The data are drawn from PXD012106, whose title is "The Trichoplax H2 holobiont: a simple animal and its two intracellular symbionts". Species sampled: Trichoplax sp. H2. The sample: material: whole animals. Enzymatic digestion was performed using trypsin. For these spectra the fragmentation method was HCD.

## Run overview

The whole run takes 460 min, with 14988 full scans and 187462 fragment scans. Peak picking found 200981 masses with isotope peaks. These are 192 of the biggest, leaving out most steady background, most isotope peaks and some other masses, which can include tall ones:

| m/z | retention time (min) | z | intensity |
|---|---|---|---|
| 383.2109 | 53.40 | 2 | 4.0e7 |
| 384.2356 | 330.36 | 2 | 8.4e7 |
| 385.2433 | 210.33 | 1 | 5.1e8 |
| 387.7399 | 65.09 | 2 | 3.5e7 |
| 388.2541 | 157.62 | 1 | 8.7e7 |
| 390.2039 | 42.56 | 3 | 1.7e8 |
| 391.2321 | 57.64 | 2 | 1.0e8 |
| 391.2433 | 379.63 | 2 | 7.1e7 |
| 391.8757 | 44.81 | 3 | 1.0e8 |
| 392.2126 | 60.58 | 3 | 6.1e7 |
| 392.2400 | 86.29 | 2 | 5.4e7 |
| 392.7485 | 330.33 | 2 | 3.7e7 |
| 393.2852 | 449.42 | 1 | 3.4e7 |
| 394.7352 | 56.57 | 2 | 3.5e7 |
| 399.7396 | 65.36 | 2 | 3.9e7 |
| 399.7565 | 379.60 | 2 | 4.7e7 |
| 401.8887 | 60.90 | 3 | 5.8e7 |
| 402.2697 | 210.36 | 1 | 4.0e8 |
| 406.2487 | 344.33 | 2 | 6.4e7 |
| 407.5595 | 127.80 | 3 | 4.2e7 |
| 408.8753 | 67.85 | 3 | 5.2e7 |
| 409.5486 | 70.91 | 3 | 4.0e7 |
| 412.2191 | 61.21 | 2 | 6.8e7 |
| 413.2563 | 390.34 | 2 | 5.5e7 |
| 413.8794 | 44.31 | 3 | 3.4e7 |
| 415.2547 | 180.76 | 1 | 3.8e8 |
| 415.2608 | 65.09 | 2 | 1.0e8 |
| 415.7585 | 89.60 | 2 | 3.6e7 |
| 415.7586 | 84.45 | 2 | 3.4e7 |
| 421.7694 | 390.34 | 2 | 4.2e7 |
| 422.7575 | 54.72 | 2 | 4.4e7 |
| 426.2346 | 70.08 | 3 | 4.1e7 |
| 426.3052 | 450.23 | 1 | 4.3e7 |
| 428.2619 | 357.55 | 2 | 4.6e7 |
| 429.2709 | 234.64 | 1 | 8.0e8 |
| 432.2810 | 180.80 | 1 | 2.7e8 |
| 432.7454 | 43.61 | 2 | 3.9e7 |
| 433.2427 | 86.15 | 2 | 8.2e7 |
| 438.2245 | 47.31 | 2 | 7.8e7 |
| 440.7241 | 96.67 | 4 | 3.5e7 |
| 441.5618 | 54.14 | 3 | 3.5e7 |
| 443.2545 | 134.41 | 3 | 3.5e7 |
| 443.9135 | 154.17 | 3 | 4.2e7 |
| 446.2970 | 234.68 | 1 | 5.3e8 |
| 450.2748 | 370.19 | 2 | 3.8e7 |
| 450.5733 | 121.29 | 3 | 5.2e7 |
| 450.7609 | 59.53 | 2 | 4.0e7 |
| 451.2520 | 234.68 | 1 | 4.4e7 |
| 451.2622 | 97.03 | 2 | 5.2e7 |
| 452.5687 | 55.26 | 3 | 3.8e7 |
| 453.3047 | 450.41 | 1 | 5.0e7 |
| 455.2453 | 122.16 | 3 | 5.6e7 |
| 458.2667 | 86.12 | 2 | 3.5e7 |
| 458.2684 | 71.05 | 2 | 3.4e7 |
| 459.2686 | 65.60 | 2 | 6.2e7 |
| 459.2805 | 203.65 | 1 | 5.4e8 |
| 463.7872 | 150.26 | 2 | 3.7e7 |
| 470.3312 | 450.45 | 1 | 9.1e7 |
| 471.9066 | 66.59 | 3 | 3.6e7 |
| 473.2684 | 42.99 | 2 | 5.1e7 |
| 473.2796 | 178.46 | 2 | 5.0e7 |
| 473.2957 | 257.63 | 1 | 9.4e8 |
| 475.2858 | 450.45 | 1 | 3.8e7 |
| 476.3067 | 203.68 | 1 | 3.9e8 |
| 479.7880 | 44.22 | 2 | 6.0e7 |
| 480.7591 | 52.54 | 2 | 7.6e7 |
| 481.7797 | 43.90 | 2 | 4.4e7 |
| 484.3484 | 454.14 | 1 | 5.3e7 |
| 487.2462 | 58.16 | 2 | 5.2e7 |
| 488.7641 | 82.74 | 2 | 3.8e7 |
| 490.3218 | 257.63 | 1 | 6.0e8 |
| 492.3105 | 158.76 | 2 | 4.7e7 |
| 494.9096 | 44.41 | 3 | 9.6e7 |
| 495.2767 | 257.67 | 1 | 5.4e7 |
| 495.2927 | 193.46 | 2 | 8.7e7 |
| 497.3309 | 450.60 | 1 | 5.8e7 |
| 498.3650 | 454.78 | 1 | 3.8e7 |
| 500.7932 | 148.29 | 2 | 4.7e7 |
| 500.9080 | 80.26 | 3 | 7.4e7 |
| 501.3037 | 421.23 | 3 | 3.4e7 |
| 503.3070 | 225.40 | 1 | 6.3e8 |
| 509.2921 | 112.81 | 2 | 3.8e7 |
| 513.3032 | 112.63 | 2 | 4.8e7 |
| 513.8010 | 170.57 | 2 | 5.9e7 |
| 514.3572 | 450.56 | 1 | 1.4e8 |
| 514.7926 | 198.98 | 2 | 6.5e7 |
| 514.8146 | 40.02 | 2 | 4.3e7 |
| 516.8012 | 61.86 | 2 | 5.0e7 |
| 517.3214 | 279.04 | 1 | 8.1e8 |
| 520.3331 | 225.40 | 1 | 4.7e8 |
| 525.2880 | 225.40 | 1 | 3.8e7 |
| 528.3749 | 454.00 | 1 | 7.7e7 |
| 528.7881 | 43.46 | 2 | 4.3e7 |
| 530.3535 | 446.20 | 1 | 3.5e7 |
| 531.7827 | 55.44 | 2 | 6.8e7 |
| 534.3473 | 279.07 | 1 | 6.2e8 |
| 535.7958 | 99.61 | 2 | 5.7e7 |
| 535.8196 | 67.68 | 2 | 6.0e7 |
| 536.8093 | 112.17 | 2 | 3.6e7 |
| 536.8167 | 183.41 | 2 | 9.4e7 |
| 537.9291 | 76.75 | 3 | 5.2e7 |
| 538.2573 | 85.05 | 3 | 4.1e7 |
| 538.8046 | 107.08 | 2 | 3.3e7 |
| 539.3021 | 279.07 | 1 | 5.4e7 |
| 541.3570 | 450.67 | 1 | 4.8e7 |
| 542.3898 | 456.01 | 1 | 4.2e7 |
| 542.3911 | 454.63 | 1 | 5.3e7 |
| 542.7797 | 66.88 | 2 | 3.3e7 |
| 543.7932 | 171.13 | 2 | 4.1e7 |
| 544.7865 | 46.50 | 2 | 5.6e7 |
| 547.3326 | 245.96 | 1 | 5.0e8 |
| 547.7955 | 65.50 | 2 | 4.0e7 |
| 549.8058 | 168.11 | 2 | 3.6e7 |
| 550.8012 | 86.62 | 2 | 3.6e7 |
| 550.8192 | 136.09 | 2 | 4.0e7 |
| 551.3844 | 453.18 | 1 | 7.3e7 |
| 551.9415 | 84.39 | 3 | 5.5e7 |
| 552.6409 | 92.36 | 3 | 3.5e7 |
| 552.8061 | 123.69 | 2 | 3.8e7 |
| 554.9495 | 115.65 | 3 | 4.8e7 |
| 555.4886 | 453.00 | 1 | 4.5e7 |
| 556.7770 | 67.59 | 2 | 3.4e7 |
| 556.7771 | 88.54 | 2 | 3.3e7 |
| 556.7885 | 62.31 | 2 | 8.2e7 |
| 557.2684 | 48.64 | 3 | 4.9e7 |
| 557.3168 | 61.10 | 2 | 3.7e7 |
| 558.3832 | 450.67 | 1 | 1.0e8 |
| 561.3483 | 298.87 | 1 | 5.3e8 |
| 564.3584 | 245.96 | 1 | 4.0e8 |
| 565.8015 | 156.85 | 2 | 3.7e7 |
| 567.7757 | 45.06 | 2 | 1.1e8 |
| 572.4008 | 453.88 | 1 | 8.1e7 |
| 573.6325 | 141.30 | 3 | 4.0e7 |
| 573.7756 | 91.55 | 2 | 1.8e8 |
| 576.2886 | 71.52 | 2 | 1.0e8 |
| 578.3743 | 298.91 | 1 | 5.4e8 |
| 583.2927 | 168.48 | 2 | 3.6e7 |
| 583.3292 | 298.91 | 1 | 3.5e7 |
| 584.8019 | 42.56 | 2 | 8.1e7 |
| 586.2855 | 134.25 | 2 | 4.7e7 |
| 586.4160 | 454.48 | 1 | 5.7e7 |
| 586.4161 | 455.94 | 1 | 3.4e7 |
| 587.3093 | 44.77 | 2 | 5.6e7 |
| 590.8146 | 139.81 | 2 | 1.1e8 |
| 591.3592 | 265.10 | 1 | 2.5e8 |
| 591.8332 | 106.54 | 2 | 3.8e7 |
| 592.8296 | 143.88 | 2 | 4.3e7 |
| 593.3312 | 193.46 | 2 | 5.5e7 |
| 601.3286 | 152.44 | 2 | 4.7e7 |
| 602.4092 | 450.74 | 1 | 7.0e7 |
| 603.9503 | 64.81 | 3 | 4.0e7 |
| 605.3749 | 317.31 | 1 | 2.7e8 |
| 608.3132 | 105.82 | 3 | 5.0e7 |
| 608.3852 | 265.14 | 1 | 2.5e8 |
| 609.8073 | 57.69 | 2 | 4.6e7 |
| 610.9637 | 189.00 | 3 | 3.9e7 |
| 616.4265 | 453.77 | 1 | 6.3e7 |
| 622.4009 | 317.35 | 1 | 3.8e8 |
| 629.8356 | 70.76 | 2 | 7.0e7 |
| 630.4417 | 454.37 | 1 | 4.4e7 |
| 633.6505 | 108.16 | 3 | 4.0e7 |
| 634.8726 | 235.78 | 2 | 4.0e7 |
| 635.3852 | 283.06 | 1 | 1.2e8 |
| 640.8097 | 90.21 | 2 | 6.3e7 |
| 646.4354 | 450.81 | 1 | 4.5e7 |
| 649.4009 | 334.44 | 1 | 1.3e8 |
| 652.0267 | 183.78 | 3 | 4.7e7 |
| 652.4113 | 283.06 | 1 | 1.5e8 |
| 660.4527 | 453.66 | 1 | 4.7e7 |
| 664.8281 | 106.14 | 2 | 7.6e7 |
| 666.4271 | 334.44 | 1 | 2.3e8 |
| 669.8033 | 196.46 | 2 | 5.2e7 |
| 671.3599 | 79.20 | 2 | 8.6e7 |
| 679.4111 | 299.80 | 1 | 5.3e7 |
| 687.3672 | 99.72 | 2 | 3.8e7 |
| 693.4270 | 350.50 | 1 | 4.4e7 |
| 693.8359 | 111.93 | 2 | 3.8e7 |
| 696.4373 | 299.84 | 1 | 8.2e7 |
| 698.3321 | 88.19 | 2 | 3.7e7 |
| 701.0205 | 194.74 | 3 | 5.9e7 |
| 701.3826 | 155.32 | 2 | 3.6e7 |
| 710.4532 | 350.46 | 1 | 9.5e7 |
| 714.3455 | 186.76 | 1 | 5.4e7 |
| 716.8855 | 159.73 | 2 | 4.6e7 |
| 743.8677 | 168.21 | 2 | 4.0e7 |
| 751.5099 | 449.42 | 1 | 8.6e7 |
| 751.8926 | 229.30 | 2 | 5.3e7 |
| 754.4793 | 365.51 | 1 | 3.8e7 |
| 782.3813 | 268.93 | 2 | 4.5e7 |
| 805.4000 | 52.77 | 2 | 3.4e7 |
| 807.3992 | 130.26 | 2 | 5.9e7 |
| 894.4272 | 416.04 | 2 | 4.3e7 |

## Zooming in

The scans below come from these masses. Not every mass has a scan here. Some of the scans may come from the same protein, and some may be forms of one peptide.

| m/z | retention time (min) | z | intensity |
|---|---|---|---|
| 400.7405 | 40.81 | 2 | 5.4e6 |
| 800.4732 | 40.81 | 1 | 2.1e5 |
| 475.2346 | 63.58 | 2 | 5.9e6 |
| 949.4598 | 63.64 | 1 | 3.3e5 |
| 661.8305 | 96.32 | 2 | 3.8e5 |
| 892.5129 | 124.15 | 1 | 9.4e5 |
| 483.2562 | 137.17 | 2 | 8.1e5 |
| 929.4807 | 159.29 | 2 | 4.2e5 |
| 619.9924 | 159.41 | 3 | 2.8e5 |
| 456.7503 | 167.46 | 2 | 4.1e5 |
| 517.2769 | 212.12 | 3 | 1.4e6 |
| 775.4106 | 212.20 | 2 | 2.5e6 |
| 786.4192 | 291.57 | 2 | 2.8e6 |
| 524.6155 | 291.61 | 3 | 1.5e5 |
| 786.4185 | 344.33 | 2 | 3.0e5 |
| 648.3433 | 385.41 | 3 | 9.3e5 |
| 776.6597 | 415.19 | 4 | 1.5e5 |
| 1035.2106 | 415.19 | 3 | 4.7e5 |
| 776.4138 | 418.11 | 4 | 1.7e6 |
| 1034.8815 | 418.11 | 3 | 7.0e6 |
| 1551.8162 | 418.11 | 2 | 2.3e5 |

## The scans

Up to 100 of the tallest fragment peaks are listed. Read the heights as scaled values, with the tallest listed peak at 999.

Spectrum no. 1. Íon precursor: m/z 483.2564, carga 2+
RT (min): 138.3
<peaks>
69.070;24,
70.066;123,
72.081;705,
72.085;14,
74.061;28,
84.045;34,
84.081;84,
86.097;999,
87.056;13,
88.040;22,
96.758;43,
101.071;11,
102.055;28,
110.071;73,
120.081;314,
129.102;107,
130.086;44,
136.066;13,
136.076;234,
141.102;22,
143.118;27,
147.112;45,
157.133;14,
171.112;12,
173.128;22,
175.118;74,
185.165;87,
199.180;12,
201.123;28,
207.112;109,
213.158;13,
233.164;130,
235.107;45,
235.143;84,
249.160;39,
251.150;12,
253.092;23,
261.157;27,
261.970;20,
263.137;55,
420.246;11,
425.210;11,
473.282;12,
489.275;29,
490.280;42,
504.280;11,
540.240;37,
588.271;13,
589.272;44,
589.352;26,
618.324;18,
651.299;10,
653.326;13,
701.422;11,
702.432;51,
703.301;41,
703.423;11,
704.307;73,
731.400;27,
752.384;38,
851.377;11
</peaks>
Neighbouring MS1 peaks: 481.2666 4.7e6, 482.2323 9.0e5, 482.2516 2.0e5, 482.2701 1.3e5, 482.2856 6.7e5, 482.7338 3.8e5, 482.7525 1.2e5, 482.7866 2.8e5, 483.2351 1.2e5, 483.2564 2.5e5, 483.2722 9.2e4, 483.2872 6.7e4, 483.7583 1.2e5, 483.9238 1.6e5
Annotated peaks: 175.12 (y(1)) | 504.28 (y(4)) | 618.32 (y(5)) | 731.40 (y(6)) | 235.11 (b(2)) | 207.11 (a(2)) | 74.06 (T immonium) | 86.10 (L/I immonium) | 87.06 (N immonium) | 88.04 (D immonium) | 120.08 (F immonium)
Match: SFINDTLR
Estimated probability: 90%

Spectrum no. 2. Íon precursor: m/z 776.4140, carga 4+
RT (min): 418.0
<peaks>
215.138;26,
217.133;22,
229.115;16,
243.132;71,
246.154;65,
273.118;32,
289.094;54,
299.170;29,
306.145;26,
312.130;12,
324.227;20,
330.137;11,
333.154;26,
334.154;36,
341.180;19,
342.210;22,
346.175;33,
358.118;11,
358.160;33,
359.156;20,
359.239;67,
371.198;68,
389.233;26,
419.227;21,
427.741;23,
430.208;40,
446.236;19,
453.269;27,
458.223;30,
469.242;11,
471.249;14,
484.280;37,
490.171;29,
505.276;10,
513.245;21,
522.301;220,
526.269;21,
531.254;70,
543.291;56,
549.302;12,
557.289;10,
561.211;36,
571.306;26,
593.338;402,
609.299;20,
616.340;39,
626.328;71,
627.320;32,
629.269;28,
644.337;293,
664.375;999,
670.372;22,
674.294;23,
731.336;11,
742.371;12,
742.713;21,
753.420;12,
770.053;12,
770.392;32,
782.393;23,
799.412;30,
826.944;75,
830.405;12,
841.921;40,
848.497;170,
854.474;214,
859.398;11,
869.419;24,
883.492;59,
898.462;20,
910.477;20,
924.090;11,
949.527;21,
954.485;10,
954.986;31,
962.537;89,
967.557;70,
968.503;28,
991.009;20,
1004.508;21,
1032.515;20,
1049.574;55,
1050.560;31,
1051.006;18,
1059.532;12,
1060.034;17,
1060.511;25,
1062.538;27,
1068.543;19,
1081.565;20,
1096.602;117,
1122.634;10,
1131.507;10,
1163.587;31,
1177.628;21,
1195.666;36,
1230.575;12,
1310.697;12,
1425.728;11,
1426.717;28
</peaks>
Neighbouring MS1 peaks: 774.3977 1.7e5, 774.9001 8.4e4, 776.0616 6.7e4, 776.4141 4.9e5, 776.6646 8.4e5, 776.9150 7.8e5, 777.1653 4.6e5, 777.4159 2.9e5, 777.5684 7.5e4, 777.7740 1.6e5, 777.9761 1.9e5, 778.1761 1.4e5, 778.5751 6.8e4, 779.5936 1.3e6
Annotated peaks: 246.15 (y(2)) | 359.24 (y(3)) | 522.30 (y(4)) | 593.34 (y(5)) | 664.38 (y(6)) | 389.23 (y(7)²⁺) | 848.50 (y(8)) | 962.54 (y(9)) | 1049.57 (y(10)) | 1177.63 (y(11)) | 954.49 (y(17)²⁺) | 1068.54 (y(19)²⁺) | 346.18 (b(3)) | 531.25 (b(5)) | 644.34 (b(6)) | 854.47 (b(8)) | 967.56 (b(9)) | 1096.60 (b(10)) | 1195.67 (b(11)) | 1310.70 (b(12)) | 1425.73 (b(13)) | 826.94 (b(15)²⁺) | 883.49 (b(16)²⁺) | 1163.59 (b(21)²⁺) | 342.21 (y(3)-NH3) | 505.28 (y(4)-NH3) | 1059.53 (y(19)-H2O²⁺) | 1060.03 (y(19)-NH3²⁺) | 513.25 (b(5)-H2O) | 626.33 (b(6)-H2O) | 954.99 (b(17)-NH3²⁺) | 1062.54 (b(19)-NH3²⁺) | 616.34 (a(6)) | 215.14 (internal LE-CO) | 243.13 (internal LE) | 273.12 (internal SNA) | 289.09 (internal C[Carbamidomethyl]Q) | 299.17 (internal GQL) | 306.15 (internal AAY) | 312.13 (internal QSN-H2O) | 324.23 (internal LPI) | 330.14 (internal QSN) | 333.15 (internal FGQ) | 359.16 (internal DDK) | 419.23 (internal IAAY) | 430.21 (internal PFGQ) | 446.24 (internal FGQL) | 453.27 (internal PILE) | 458.22 (internal VDDK) | 490.17 (internal C[Carbamidomethyl]QSN) | 543.29 (internal PFGQL)
Match: TPFGQLPILEVDDKVLC[Carbamidomethyl]QSNAIAAYLAR
Estimated probability: 99%

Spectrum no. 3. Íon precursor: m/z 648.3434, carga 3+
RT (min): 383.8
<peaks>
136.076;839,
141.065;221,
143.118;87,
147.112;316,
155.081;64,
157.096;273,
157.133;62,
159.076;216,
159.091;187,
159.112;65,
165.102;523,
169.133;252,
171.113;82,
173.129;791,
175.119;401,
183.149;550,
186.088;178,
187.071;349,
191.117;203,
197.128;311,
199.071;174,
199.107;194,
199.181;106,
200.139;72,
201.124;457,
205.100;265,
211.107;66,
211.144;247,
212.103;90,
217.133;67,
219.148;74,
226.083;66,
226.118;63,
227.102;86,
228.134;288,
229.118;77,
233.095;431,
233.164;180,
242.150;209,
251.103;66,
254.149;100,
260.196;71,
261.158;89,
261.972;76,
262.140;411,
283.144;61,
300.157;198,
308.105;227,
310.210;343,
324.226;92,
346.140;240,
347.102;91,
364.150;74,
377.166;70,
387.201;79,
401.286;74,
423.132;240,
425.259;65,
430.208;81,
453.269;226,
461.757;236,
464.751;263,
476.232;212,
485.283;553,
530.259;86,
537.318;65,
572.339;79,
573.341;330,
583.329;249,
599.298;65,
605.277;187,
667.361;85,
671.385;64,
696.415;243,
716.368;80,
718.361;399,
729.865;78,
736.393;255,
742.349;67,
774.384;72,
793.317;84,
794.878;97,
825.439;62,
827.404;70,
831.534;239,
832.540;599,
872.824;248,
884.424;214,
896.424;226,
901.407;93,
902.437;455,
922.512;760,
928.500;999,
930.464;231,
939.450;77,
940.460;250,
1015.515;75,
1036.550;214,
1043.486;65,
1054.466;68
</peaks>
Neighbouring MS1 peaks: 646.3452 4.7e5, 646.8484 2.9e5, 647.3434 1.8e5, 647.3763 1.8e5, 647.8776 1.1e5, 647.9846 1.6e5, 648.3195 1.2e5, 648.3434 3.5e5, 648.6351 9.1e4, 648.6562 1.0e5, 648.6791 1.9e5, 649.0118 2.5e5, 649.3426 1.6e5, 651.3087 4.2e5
Annotated peaks: 147.11 (y(1)) | 262.14 (y(2)) | 377.17 (y(3)) | 476.23 (y(4)) | 605.28 (y(5)) | 718.36 (y(6)) | 928.50 (y(8)) | 464.75 (y(8)²⁺) | 187.07 (b(2)) | 774.38 (b(8)) | 902.44 (b(9)) | 1015.52 (b(10)) | 226.08 (b(3)-H2O) | 884.42 (b(9)-H2O) | 159.08 (a(2)) | 324.23 (internal LPI) | 430.21 (internal PFGQ) | 453.27 (internal PILE) | 667.36 (internal PILEVD)
Match: ADGKTPFGQLPILEVDDK
Estimated probability: 99%

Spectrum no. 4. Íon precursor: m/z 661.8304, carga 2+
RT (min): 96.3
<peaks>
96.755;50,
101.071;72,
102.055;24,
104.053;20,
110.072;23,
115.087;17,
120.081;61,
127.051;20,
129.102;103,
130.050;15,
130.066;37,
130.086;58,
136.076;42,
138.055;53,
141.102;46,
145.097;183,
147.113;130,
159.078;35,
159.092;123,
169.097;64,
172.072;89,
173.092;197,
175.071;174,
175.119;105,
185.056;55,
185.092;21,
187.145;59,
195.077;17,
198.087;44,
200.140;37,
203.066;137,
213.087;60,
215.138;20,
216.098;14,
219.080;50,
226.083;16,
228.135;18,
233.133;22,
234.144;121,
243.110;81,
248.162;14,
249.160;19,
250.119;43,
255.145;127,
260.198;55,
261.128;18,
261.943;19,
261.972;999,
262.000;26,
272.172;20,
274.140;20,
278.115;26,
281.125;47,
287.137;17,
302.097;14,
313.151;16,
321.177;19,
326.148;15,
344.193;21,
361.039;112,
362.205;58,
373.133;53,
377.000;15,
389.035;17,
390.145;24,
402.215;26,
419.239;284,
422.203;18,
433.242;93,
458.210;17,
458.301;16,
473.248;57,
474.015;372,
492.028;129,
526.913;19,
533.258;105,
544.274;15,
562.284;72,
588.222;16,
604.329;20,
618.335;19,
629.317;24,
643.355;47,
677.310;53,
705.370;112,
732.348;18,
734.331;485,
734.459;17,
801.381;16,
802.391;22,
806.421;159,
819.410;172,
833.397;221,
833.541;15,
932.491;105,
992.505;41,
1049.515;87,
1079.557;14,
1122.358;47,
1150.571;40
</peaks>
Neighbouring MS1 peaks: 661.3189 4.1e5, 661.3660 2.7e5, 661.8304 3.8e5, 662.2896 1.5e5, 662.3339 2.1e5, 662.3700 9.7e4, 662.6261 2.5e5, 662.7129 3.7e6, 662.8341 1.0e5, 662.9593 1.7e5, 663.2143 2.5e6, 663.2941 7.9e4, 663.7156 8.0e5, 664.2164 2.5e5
Annotated peaks: 147.11 (y(1)) | 260.20 (y(2)) | 604.33 (y(5)) | 705.37 (y(6)) | 806.42 (y(7)) | 992.51 (y(8)) | 1049.52 (y(9)) | 1150.57 (y(10)) | 173.09 (b(2)) | 274.14 (b(3)) | 129.10 (y(1)-H2O) | 130.09 (y(1)-NH3) | 344.19 (y(6)-H2O²⁺) | 313.15 (b(4)-H2O) | 145.10 (a(2)) | 101.07 (Q immonium) | 102.06 (E immonium) | 159.09 (W immonium)
Match: TATGWTTSQEIK
Estimated probability: 99%
Probable co-eluting peptide: GNAM[Oxidation]LNSAQPFR [z=2] - 172.07 (b(2)) | 175.12 (y(1)) | 243.11 (b(3)) | 390.15 (b(4)) | 419.24 (y(3)) | 618.34 (y(5)) | 819.41 (y(7)) | 932.49 (y(8))

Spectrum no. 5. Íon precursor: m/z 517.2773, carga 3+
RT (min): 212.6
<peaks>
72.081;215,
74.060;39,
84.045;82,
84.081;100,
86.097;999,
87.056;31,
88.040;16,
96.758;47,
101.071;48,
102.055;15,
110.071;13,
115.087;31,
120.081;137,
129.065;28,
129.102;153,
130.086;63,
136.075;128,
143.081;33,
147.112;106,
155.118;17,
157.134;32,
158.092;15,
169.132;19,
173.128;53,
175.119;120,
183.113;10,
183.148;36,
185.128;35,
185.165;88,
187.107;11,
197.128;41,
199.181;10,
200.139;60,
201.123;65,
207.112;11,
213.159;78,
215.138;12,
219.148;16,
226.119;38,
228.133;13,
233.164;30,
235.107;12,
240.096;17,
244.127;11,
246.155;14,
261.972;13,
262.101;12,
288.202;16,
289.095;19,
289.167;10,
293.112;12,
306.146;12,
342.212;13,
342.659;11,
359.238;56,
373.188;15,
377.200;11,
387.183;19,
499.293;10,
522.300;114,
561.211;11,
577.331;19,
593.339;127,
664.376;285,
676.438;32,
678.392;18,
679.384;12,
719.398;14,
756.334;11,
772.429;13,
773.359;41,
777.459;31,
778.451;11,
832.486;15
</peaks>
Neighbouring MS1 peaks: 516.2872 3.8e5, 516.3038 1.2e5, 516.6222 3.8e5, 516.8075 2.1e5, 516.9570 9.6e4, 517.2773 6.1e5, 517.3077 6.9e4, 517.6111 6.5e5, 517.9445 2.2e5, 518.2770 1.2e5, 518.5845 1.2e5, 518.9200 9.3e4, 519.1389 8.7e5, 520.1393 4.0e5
Compared with scan 2, the neutral mass is about 1552.82 Da lighter. The peaks in common include scan 2's y(2), y(3), y(4), y(5) and y(6).
Annotated peaks: 175.12 (y(1)) | 246.16 (y(2)) | 359.24 (y(3)) | 522.30 (y(4)) | 593.34 (y(5)) | 664.38 (y(6)) | 777.46 (y(7)) | 213.16 (b(2)) | 373.19 (b(3)) | 773.36 (b(7)) | 158.09 (y(1)-NH3) | 342.21 (y(3)-NH3) | 756.33 (b(7)-NH3) | 185.17 (a(2)) | 115.09 (internal AA-CO) | 143.08 (internal AA) | 157.13 (internal AI-CO) | 185.13 (internal AI) | 207.11 (internal AY-CO) | 235.11 (internal AY) | 289.10 (internal C[Carbamidomethyl]Q) | 306.15 (internal AAY) | 72.08 (V immonium) | 84.05 (Q-NH3 immonium) | 86.10 (L/I immonium) | 87.06 (N immonium) | 101.07 (Q immonium) | 136.08 (Y immonium)
Match: VLC[Carbamidomethyl]QSNAIAAYLAR
Estimated probability: 99%

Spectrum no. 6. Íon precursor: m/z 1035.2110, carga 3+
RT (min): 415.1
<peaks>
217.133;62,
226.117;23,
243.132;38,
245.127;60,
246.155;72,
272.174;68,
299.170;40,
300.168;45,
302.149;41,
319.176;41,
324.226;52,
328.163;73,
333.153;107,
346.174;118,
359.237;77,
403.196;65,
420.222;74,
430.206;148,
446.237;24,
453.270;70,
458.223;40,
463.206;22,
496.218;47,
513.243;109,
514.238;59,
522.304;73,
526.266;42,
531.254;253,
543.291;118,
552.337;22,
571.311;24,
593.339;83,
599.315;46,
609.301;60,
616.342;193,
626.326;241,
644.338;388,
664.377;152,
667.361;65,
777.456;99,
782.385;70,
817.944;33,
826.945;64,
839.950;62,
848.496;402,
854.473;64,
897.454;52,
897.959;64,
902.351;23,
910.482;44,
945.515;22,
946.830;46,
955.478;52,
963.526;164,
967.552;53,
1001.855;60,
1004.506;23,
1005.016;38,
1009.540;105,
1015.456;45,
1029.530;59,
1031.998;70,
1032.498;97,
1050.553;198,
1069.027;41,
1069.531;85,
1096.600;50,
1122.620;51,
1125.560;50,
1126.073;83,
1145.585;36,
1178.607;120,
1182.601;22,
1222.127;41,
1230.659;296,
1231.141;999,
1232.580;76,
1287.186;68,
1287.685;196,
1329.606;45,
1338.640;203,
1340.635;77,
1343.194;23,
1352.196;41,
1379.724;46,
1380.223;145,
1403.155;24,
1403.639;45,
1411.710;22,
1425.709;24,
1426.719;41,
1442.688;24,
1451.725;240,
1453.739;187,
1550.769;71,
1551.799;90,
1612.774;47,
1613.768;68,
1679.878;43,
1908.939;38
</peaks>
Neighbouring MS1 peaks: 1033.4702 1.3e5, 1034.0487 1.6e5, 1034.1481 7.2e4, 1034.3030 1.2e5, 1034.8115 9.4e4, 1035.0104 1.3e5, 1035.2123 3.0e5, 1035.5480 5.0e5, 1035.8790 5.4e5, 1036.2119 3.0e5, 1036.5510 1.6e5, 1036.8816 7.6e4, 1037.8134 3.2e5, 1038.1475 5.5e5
Against scan 2, this peptide measures about 0.98 Da heavier. Recurring here: that scan's b(13), b(15)²⁺, y(2), y(3), y(4), y(5), y(6) and y(8). Shifted by that mass, divided by the ion's charge: scan 2's y(9) to 963.53, y(10) to 1050.55, y(11) to 1178.61, y(19)²⁺ to 1069.03.
Annotated peaks: 246.16 (y(2)) | 359.24 (y(3)) | 522.30 (y(4)) | 593.34 (y(5)) | 664.38 (y(6)) | 777.46 (y(7)) | 848.50 (y(8)) | 963.53 (y(9)) | 1050.55 (y(10)) | 1178.61 (y(11)) | 1338.64 (y(12)) | 1451.73 (y(13)) | 839.95 (y(15)²⁺) | 897.45 (y(16)²⁺) | 1908.94 (y(17)) | 1004.51 (y(18)²⁺) | 1069.03 (y(19)²⁺) | 1125.56 (y(20)²⁺) | 1287.19 (y(23)²⁺) | 1379.72 (y(25)²⁺) | 346.17 (b(3)) | 403.20 (b(4)) | 531.25 (b(5)) | 644.34 (b(6)) | 854.47 (b(8)) | 967.55 (b(9)) | 1096.60 (b(10)) | 1425.71 (b(13)) | 826.95 (b(15)²⁺) | 1222.13 (y(22)-NH3²⁺) | 328.16 (b(3)-H2O) | 513.24 (b(5)-H2O) | 626.33 (b(6)-H2O) | 817.94 (b(15)-H2O²⁺) | 616.34 (a(6)) | 1029.53 (p-NH3³⁺) | 217.13 (internal PF-CO) | 243.13 (internal LE) | 245.13 (internal PF) | 299.17 (internal GQL) | 302.15 (internal PFG) | 324.23 (internal LPI) | 333.15 (internal FGQ) | 430.21 (internal PFGQ) | 446.24 (internal FGQL) | 453.27 (internal PILE) | 458.22 (internal VDDK) | 543.29 (internal PFGQL) | 552.34 (internal PILEV) | 667.36 (internal PILEVD) | 897.96 (y(16)²⁺ iso1) | 1005.02 (y(18)²⁺ iso1) | 1069.53 (y(19)²⁺ iso1) | 1287.69 (y(23)²⁺ iso1) | 1380.22 (y(25)²⁺ iso1) | 1426.72 (b(13) iso1)
Match: TPFGQLPILEVDDKVLC[Carbamidomethyl]QSN[Deamidated]AIAAYLAR
Estimated probability: 99%

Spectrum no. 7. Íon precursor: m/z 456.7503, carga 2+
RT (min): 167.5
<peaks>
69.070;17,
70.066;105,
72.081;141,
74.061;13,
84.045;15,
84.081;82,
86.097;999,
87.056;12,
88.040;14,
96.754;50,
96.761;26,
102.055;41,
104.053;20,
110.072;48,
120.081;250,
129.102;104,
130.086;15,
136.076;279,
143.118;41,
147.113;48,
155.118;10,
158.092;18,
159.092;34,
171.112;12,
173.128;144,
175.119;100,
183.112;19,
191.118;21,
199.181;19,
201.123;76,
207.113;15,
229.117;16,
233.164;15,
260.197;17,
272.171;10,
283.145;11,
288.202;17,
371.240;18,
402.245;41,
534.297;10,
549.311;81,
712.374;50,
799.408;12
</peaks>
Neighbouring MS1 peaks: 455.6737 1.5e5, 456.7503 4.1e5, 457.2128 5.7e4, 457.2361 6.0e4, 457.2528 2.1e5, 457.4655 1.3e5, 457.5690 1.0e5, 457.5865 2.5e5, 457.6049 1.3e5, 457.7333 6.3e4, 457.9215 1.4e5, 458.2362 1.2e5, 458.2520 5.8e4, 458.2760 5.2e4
Annotated peaks: 175.12 (y(1)) | 288.20 (y(2)) | 402.25 (y(3)) | 549.31 (y(4)) | 712.37 (y(5)) | 799.41 (y(6)) | 201.12 (b(2)) | 158.09 (y(1)-NH3) | 183.11 (b(2)-H2O) | 173.13 (a(2)) | 86.10 (L/I immonium) | 87.06 (N immonium) | 120.08 (F immonium) | 136.08 (Y immonium)
Match: LSYFNLR
Estimated probability: 99%

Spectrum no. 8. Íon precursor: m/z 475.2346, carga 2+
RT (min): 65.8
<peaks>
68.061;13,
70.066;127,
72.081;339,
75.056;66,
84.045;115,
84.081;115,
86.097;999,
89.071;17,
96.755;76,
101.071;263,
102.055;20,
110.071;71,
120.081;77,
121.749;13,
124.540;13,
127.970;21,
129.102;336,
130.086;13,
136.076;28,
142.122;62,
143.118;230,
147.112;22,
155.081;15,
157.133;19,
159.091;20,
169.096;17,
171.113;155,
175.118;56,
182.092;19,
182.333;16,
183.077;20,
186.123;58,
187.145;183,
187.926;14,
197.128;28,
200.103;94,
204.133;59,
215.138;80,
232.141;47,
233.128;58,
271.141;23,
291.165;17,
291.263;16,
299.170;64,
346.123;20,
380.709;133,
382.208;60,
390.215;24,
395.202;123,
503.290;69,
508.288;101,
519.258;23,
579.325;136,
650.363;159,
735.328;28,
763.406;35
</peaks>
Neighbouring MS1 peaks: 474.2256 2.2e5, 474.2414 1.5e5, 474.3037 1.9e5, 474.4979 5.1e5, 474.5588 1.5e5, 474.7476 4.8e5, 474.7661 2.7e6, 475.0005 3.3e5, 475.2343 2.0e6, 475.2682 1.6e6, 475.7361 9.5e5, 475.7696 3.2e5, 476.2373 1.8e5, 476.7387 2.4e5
Annotated peaks: 147.11 (y(1)) | 204.13 (y(2)) | 390.22 (y(3)) | 519.26 (y(4)) | 735.33 (y(6)) | 215.14 (b(2)) | 129.10 (y(1)-H2O) | 130.09 (y(1)-NH3) | 186.12 (y(2)-H2O) | 197.13 (b(2)-H2O) | 187.15 (a(2)) | 346.12 (internal SEE) | 84.05 (E-H2O immonium) | 84.08 (K-NH3 immonium) | 86.10 (L/I immonium) | 102.06 (E immonium) | 159.09 (W immonium)
Match: ITSEEWGK
Estimated probability: 99%
Probable co-eluting peptide: VAQAAIYGR [z=2] - 171.11 (b(2)) | 175.12 (y(1)) | 232.14 (y(2)) | 299.17 (b(3)) | 395.20 (y(3)) | 508.29 (y(4)) | 579.33 (y(5)) | 650.36 (y(6))

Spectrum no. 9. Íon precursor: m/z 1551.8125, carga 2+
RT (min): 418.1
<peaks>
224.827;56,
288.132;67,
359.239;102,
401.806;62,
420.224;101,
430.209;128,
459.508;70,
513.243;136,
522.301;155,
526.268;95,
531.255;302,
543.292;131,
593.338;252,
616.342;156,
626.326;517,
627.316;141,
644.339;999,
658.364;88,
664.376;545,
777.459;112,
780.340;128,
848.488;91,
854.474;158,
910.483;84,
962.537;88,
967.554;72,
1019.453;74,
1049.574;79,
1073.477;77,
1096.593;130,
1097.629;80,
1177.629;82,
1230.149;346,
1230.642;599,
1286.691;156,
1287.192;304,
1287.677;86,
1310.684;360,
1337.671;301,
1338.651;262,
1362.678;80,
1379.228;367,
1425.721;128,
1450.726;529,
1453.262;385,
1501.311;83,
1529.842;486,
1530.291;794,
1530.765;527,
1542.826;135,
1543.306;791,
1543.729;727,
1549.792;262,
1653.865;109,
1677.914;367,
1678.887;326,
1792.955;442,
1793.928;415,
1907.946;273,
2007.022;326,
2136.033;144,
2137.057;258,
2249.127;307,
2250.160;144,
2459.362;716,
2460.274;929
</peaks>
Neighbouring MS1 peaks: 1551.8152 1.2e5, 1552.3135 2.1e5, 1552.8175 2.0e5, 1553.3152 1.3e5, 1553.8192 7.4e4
The same neutral mass as scan 2, in a different charge state and at about the same time. The peaks in common include scan 2's y(3), y(4), y(5), y(6), y(8), y(9), y(10) and y(11).
Annotated peaks: 359.24 (y(3)) | 522.30 (y(4)) | 593.34 (y(5)) | 664.38 (y(6)) | 777.46 (y(7)) | 848.49 (y(8)) | 962.54 (y(9)) | 1049.57 (y(10)) | 1177.63 (y(11)) | 1337.67 (y(12)) | 1450.73 (y(13)) | 1549.79 (y(14)) | 1677.91 (y(15)) | 1792.96 (y(16)) | 1907.95 (y(17)) | 2007.02 (y(18)) | 2136.03 (y(19)) | 2249.13 (y(20)) | 1230.15 (y(22)²⁺) | 1286.69 (y(23)²⁺) | 1379.23 (y(25)²⁺) | 1501.31 (y(27)²⁺) | 531.26 (b(5)) | 644.34 (b(6)) | 854.47 (b(8)) | 967.55 (b(9)) | 1096.59 (b(10)) | 1310.68 (b(12)) | 1425.72 (b(13)) | 513.24 (b(5)-H2O) | 626.33 (b(6)-H2O) | 627.32 (b(6)-NH3) | 616.34 (a(6)) | 1542.83 (p-H2O²⁺) | 1543.31 (p-NH3²⁺) | 430.21 (internal PFGQ) | 543.29 (internal PFGQL) | 1230.64 (y(22)²⁺ iso1) | 1287.19 (y(23)²⁺ iso1)
Match: TPFGQLPILEVDDKVLC[Carbamidomethyl]QSNAIAAYLAR
Estimated probability: 99%

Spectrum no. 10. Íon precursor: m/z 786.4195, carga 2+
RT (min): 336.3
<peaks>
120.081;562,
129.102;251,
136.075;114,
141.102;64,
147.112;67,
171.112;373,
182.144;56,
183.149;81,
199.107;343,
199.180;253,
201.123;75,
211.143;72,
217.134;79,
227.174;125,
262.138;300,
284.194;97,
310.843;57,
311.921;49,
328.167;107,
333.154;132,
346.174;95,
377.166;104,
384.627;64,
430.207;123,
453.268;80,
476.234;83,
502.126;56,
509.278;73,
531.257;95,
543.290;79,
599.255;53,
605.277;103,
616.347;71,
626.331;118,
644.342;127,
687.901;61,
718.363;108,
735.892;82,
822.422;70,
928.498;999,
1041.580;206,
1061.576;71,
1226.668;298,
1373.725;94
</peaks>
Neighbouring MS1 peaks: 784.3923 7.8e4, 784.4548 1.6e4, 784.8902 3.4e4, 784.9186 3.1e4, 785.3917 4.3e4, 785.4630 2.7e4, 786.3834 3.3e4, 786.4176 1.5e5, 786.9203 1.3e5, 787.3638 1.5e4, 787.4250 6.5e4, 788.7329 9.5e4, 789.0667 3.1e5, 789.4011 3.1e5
Compared with scan 3, the neutral mass is about 371.18 Da lighter. Shared peaks include scan 3's y(1), y(2), y(3), y(4), y(5), y(6) and y(8). Moved by the same mass: that scan's b(9) to 531.26 (b(5) here), b(10) to 644.34 (b(6) here).
Annotated peaks: 147.11 (y(1)) | 262.14 (y(2)) | 377.17 (y(3)) | 476.23 (y(4)) | 605.28 (y(5)) | 718.36 (y(6)) | 928.50 (y(8)) | 1041.58 (y(9)) | 1226.67 (y(11)) | 1373.73 (y(12)) | 735.89 (y(13)²⁺) | 199.11 (b(2)) | 346.17 (b(3)) | 531.26 (b(5)) | 644.34 (b(6)) | 129.10 (y(1)-H2O) | 328.17 (b(3)-H2O) | 626.33 (b(6)-H2O) | 171.11 (a(2)) | 616.35 (a(6)) | 183.15 (internal LP-CO) | 199.18 (internal IL-CO) | 211.14 (internal LP) | 227.17 (internal IL) | 333.15 (internal FGQ) | 430.21 (internal PFGQ) | 453.27 (internal PILE) | 543.29 (internal PFGQL) | 120.08 (F immonium)
Match: TPFGQLPILEVDDK
Estimated probability: 99%

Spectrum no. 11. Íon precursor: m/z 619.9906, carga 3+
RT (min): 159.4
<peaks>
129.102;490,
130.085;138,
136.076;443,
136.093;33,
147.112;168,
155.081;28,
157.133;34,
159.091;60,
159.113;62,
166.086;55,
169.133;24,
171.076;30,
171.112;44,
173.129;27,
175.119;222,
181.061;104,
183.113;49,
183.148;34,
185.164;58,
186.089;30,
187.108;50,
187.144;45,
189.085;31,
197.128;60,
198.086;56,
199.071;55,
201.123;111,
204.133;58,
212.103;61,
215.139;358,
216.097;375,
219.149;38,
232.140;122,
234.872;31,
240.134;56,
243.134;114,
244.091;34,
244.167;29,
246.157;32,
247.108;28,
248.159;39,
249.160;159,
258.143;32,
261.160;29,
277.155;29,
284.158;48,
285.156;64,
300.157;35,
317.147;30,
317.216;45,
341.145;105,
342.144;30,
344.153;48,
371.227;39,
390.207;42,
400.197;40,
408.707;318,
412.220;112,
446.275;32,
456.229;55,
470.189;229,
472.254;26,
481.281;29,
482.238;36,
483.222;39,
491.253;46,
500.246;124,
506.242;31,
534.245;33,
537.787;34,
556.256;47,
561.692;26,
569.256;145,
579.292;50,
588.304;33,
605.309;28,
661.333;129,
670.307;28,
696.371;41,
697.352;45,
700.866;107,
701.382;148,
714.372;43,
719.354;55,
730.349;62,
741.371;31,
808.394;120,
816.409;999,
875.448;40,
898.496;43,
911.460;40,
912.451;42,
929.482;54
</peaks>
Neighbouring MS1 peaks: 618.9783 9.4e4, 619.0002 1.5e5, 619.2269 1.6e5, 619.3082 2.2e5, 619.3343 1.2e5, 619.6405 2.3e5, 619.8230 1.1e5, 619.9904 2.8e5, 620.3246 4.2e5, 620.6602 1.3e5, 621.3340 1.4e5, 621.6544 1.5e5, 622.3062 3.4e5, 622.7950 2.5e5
Annotated peaks: 147.11 (y(1)) | 248.16 (y(2)) | 605.31 (y(5)) | 719.35 (y(6)) | 816.41 (y(7)) | 408.71 (y(7)²⁺) | 216.10 (b(2)) | 344.15 (b(3)) | 500.25 (b(5)) | 714.37 (b(7)) | 929.48 (b(9)) | 129.10 (y(1)-H2O) | 130.09 (y(1)-NH3) | 400.20 (y(7)-NH3²⁺) | 198.09 (b(2)-H2O) | 199.07 (b(2)-NH3) | 482.24 (b(5)-H2O) | 483.22 (b(5)-NH3) | 696.37 (b(7)-H2O) | 697.35 (b(7)-NH3) | 911.46 (b(9)-H2O) | 912.45 (b(9)-NH3) | 285.16 (internal QGV) | 341.15 (internal PNE) | 371.23 (internal GVLT) | 470.19 (internal PNEE) | 569.26 (internal PNEEV)
Match: SQQGVLTNTLPNEEVTK
Estimated probability: 99%

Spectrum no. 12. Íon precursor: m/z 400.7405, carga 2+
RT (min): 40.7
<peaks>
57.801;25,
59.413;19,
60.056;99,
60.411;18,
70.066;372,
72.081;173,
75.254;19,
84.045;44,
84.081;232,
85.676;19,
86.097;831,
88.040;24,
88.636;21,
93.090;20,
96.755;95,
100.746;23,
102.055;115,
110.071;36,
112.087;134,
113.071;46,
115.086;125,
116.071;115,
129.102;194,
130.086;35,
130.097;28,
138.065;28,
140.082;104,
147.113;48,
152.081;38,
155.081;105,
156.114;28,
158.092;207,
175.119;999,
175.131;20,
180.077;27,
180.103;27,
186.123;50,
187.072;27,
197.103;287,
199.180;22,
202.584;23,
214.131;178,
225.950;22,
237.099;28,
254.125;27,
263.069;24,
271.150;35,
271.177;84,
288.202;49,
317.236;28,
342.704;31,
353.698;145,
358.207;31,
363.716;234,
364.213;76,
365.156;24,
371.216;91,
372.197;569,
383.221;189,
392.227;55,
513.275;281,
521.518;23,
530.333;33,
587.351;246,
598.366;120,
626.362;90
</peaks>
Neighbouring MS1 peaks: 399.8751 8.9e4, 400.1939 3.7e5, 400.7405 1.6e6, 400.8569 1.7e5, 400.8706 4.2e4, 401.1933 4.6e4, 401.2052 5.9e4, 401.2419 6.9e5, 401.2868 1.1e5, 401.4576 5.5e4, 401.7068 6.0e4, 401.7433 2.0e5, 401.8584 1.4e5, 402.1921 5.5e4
Annotated peaks: 175.12 (y(1)) | 288.20 (y(2)) | 530.33 (y(4)) | 587.35 (y(5)) | 214.13 (b(2)) | 271.15 (b(3)) | 513.28 (b(5)) | 626.36 (b(6)) | 158.09 (y(1)-NH3) | 271.18 (y(2)-NH3) | 363.72 (y(6)-NH3²⁺) | 197.10 (b(2)-NH3) | 254.13 (b(3)-NH3) | 598.37 (a(6)) | 392.23 (p-NH3²⁺) | 187.07 (internal GE) | 84.05 (E-H2O immonium) | 86.10 (L/I immonium) | 102.06 (E immonium) | 112.09 (R-NH3 immonium)
Match: GRGEIIR
Estimated probability: 90%

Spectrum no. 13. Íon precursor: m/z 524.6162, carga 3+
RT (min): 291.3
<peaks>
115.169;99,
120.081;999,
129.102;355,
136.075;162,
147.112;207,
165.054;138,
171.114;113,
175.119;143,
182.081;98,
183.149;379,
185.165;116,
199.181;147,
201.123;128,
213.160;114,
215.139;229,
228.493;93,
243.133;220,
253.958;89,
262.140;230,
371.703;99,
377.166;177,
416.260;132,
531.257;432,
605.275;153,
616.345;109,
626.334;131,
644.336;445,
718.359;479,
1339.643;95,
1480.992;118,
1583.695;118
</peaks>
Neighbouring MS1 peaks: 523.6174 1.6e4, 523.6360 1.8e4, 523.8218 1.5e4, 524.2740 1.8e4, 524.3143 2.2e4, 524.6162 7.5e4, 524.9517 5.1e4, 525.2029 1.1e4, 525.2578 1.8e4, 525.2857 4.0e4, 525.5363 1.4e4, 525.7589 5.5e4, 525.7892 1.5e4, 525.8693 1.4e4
Same neutral mass as scan 10, at another charge, but 45 min earlier. Recurring here: that scan's b(5), b(6), y(1), y(2), y(3), y(5) and y(6).
Annotated peaks: 147.11 (y(1)) | 262.14 (y(2)) | 377.17 (y(3)) | 605.28 (y(5)) | 718.36 (y(6)) | 531.26 (b(5)) | 644.34 (b(6)) | 129.10 (y(1)-H2O) | 626.33 (b(6)-H2O) | 171.11 (a(2)) | 616.35 (a(6)) | 215.14 (internal LE-CO) | 243.13 (internal LE) | 120.08 (F immonium)
Match: TPFGQLPILEVDDK
Estimated probability: 99%

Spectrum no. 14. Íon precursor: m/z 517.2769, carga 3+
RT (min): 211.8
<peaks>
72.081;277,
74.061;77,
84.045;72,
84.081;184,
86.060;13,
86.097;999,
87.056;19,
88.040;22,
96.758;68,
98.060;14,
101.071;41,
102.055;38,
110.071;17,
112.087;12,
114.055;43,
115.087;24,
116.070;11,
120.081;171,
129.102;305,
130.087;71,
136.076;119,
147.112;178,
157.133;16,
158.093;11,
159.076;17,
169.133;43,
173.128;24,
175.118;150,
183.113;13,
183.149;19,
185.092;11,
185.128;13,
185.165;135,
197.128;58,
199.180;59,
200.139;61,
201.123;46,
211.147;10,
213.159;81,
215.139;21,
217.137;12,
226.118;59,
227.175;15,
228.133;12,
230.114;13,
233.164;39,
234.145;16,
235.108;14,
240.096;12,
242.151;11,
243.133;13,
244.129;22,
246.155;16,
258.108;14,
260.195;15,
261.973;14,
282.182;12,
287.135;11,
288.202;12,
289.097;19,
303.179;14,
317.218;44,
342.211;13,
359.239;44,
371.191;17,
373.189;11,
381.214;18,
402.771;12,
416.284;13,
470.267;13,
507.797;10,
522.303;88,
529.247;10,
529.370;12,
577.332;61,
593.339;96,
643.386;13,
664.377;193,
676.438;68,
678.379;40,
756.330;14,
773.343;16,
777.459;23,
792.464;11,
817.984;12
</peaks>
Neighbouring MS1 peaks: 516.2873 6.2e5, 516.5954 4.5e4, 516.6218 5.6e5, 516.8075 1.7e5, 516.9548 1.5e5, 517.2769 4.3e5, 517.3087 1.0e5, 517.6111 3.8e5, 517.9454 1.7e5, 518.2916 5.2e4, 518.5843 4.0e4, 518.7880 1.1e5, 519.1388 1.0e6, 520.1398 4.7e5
The same precursor as scan 5. The peaks in common include that scan's b(3), y(1), y(2), y(3), y(4), y(5), y(6) and y(7).
Annotated peaks: 175.12 (y(1)) | 246.16 (y(2)) | 359.24 (y(3)) | 522.30 (y(4)) | 593.34 (y(5)) | 664.38 (y(6)) | 777.46 (y(7)) | 213.16 (b(2)) | 373.19 (b(3)) | 158.09 (y(1)-NH3) | 342.21 (y(3)-NH3) | 756.33 (b(7)-NH3) | 185.17 (a(2)) | 157.13 (internal AI-CO) | 185.13 (internal AI) | 235.11 (internal AY) | 289.10 (internal C[Carbamidomethyl]Q) | 72.08 (V immonium) | 84.05 (Q-NH3 immonium) | 86.10 (L/I immonium) | 87.06 (N immonium) | 101.07 (Q immonium) | 112.09 (R-NH3 immonium) | 136.08 (Y immonium)
Match: VLC[Carbamidomethyl]QSNAIAAYLAR
Estimated probability: 99%

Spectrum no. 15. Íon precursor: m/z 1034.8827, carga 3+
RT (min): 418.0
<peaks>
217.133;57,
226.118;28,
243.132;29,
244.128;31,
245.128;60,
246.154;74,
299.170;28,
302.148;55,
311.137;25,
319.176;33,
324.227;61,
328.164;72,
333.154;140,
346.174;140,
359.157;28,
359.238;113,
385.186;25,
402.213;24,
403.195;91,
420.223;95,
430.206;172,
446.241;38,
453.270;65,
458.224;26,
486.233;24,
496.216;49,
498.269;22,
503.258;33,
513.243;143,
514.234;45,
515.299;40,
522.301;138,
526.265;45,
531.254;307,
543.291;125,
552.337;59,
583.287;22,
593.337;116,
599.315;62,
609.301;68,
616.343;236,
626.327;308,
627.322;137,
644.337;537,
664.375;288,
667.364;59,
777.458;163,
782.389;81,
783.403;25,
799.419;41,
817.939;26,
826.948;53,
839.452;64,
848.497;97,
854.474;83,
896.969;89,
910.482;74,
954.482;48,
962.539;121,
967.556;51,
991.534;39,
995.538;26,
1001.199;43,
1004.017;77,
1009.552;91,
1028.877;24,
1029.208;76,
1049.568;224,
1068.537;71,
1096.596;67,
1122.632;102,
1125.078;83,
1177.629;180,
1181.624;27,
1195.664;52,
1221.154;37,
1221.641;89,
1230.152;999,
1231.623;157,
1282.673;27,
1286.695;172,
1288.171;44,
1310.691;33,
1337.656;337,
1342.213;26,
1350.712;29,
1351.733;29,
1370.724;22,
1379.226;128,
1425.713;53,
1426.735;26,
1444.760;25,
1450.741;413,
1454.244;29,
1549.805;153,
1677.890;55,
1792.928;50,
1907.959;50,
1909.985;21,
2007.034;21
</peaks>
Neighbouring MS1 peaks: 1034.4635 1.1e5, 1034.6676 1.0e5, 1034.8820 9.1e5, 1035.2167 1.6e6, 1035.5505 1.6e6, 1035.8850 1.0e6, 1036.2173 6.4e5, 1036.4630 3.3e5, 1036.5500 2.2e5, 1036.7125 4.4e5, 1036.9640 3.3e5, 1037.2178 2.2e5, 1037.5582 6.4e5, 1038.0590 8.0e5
The same neutral mass as scan 2, in a different charge state and at about the same time. Shared peaks include scan 2's y(5), y(6), y(8), y(9), y(10), y(11), y(17)²⁺ and y(19)²⁺.
Annotated peaks: 246.15 (y(2)) | 359.24 (y(3)) | 522.30 (y(4)) | 593.34 (y(5)) | 664.38 (y(6)) | 777.46 (y(7)) | 848.50 (y(8)) | 962.54 (y(9)) | 1049.57 (y(10)) | 1177.63 (y(11)) | 1337.66 (y(12)) | 1450.74 (y(13)) | 1549.81 (y(14)) | 1677.89 (y(15)) | 839.45 (y(15)²⁺) | 1792.93 (y(16)) | 896.97 (y(16)²⁺) | 1907.96 (y(17)) | 954.48 (y(17)²⁺) | 2007.03 (y(18)) | 1004.02 (y(18)²⁺) | 1068.54 (y(19)²⁺) | 1125.08 (y(20)²⁺) | 1181.62 (y(21)²⁺) | 1230.15 (y(22)²⁺) | 1286.70 (y(23)²⁺) | 1350.71 (y(24)²⁺) | 1379.23 (y(25)²⁺) | 1001.20 (y(27)³⁺) | 346.17 (b(3)) | 403.20 (b(4)) | 531.25 (b(5)) | 644.34 (b(6)) | 854.47 (b(8)) | 967.56 (b(9)) | 1096.60 (b(10)) | 1195.66 (b(11)) | 1310.69 (b(12)) | 1425.71 (b(13)) | 826.95 (b(15)²⁺) | 1221.64 (y(22)-NH3²⁺) | 1342.21 (y(24)-NH3²⁺) | 1370.72 (y(25)-NH3²⁺) | 328.16 (b(3)-H2O) | 385.19 (b(4)-H2O) | 513.24 (b(5)-H2O) | 626.33 (b(6)-H2O) | 817.94 (b(15)-H2O²⁺) | 503.26 (a(5)) | 616.34 (a(6)) | 1028.88 (p-H2O³⁺) | 1029.21 (p-NH3³⁺) | 217.13 (internal PF-CO) | 243.13 (internal LE) | 244.13 (internal DK) | 245.13 (internal PF) | 299.17 (internal GQL) | 302.15 (internal PFG) | 324.23 (internal LPI) | 333.15 (internal FGQ) | 359.16 (internal DDK) | 430.21 (internal PFGQ) | 446.24 (internal FGQL) | 453.27 (internal PILE) | 458.22 (internal VDDK) | 543.29 (internal PFGQL) | 552.34 (internal PILEV) | 667.36 (internal PILEVD)
Match: TPFGQLPILEVDDKVLC[Carbamidomethyl]QSNAIAAYLAR
Estimated probability: 99%

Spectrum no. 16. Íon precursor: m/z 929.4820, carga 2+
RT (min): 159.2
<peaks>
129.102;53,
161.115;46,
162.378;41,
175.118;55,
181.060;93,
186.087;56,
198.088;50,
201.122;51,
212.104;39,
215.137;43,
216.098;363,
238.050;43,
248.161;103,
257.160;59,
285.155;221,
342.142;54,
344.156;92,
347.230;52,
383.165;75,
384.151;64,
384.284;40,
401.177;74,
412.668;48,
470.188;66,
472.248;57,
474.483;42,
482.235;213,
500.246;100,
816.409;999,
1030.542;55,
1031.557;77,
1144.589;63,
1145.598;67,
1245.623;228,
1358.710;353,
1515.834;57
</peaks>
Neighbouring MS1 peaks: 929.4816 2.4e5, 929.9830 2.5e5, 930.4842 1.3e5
Same neutral mass as scan 11, in a different charge state and at about the same time. The peaks in common include that scan's b(2), b(3), b(5), y(2) and y(7).
Annotated peaks: 248.16 (y(2)) | 347.23 (y(3)) | 816.41 (y(7)) | 1030.54 (y(9)) | 1144.59 (y(10)) | 1245.62 (y(11)) | 1358.71 (y(12)) | 216.10 (b(2)) | 344.16 (b(3)) | 401.18 (b(4)) | 500.25 (b(5)) | 129.10 (y(1)-H2O) | 198.09 (b(2)-H2O) | 383.17 (b(4)-H2O) | 384.15 (b(4)-NH3) | 482.24 (b(5)-H2O) | 472.25 (a(5)) | 186.09 (internal QG) | 201.12 (internal VT) | 212.10 (internal PN) | 215.14 (internal LT) | 285.16 (internal QGV) | 470.19 (internal PNEE) | 1145.60 (y(10) iso1)
Match: SQQGVLTNTLPNEEVTK
Estimated probability: 99%

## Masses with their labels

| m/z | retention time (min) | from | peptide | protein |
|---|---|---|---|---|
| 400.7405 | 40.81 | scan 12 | GRGEIIR | Uncharacterized protein (B3RW70) |
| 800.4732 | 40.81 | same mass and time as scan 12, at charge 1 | GRGEIIR | Uncharacterized protein (B3RW70) |
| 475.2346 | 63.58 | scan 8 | ITSEEWGK | Uncharacterized protein (B3RW70) |
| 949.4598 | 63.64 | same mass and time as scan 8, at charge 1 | ITSEEWGK | Uncharacterized protein (B3RW70) |
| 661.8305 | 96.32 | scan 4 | TATGWTTSQEIK | Ciliary microtubule inner protein 2A-C-like domain-containing protein (B3RNF6) |
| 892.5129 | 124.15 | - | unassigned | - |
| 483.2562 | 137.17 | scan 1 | SFINDTLR | Cwf15/Cwc15 cell cycle control protein (B3RTY2) |
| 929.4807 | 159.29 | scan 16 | SQQGVLTNTLPNEEVTK | Ciliary microtubule inner protein 2A-C-like domain-containing protein (B3RNF6) |
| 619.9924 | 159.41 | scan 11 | SQQGVLTNTLPNEEVTK | Ciliary microtubule inner protein 2A-C-like domain-containing protein (B3RNF6) |
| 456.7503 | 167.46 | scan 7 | LSYFNLR | Uncharacterized protein (B3RW70) |
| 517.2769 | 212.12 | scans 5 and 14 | VLC[Carbamidomethyl]QSNAIAAYLAR | Uncharacterized protein (B3RW70) |
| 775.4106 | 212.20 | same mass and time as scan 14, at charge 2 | VLC[Carbamidomethyl]QSNAIAAYLAR | Uncharacterized protein (B3RW70) |
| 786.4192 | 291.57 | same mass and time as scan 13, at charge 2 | TPFGQLPILEVDDK | Uncharacterized protein (B3RW70) |
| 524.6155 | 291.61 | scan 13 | TPFGQLPILEVDDK | Uncharacterized protein (B3RW70) |
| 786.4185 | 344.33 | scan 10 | TPFGQLPILEVDDK | Uncharacterized protein (B3RW70) |
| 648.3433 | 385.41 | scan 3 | ADGKTPFGQLPILEVDDK | Uncharacterized protein (B3RW70) |
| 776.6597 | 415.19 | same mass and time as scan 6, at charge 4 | TPFGQLPILEVDDKVLC[Carbamidomethyl]QSN[Deamidated]AIAAYLAR | Uncharacterized protein (B3RW70) |
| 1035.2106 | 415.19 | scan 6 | TPFGQLPILEVDDKVLC[Carbamidomethyl]QSN[Deamidated]AIAAYLAR | Uncharacterized protein (B3RW70) |
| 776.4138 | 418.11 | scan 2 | TPFGQLPILEVDDKVLC[Carbamidomethyl]QSNAIAAYLAR | Uncharacterized protein (B3RW70) |
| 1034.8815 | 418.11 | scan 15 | TPFGQLPILEVDDKVLC[Carbamidomethyl]QSNAIAAYLAR | Uncharacterized protein (B3RW70) |
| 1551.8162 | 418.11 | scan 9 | TPFGQLPILEVDDKVLC[Carbamidomethyl]QSNAIAAYLAR | Uncharacterized protein (B3RW70) |

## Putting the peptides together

- Scans 2, 3, 5, 6, 7, 8, 9, 10, 12, 13, 14 and 15: 7 peptides of Uncharacterized protein (TRIADDRAFT_37628, B3RW70, Trichoplax adhaerens). These scans cover residues 6-19, 34-41 and 44-75 of its 205 residues.
- Scans 4, 11 and 16: 2 peptides of Ciliary microtubule inner protein 2A-C-like domain-containing protein (TRIADDRAFT_53148, B3RNF6, Trichoplax adhaerens). These scans cover residues 48-76 of its 323 residues.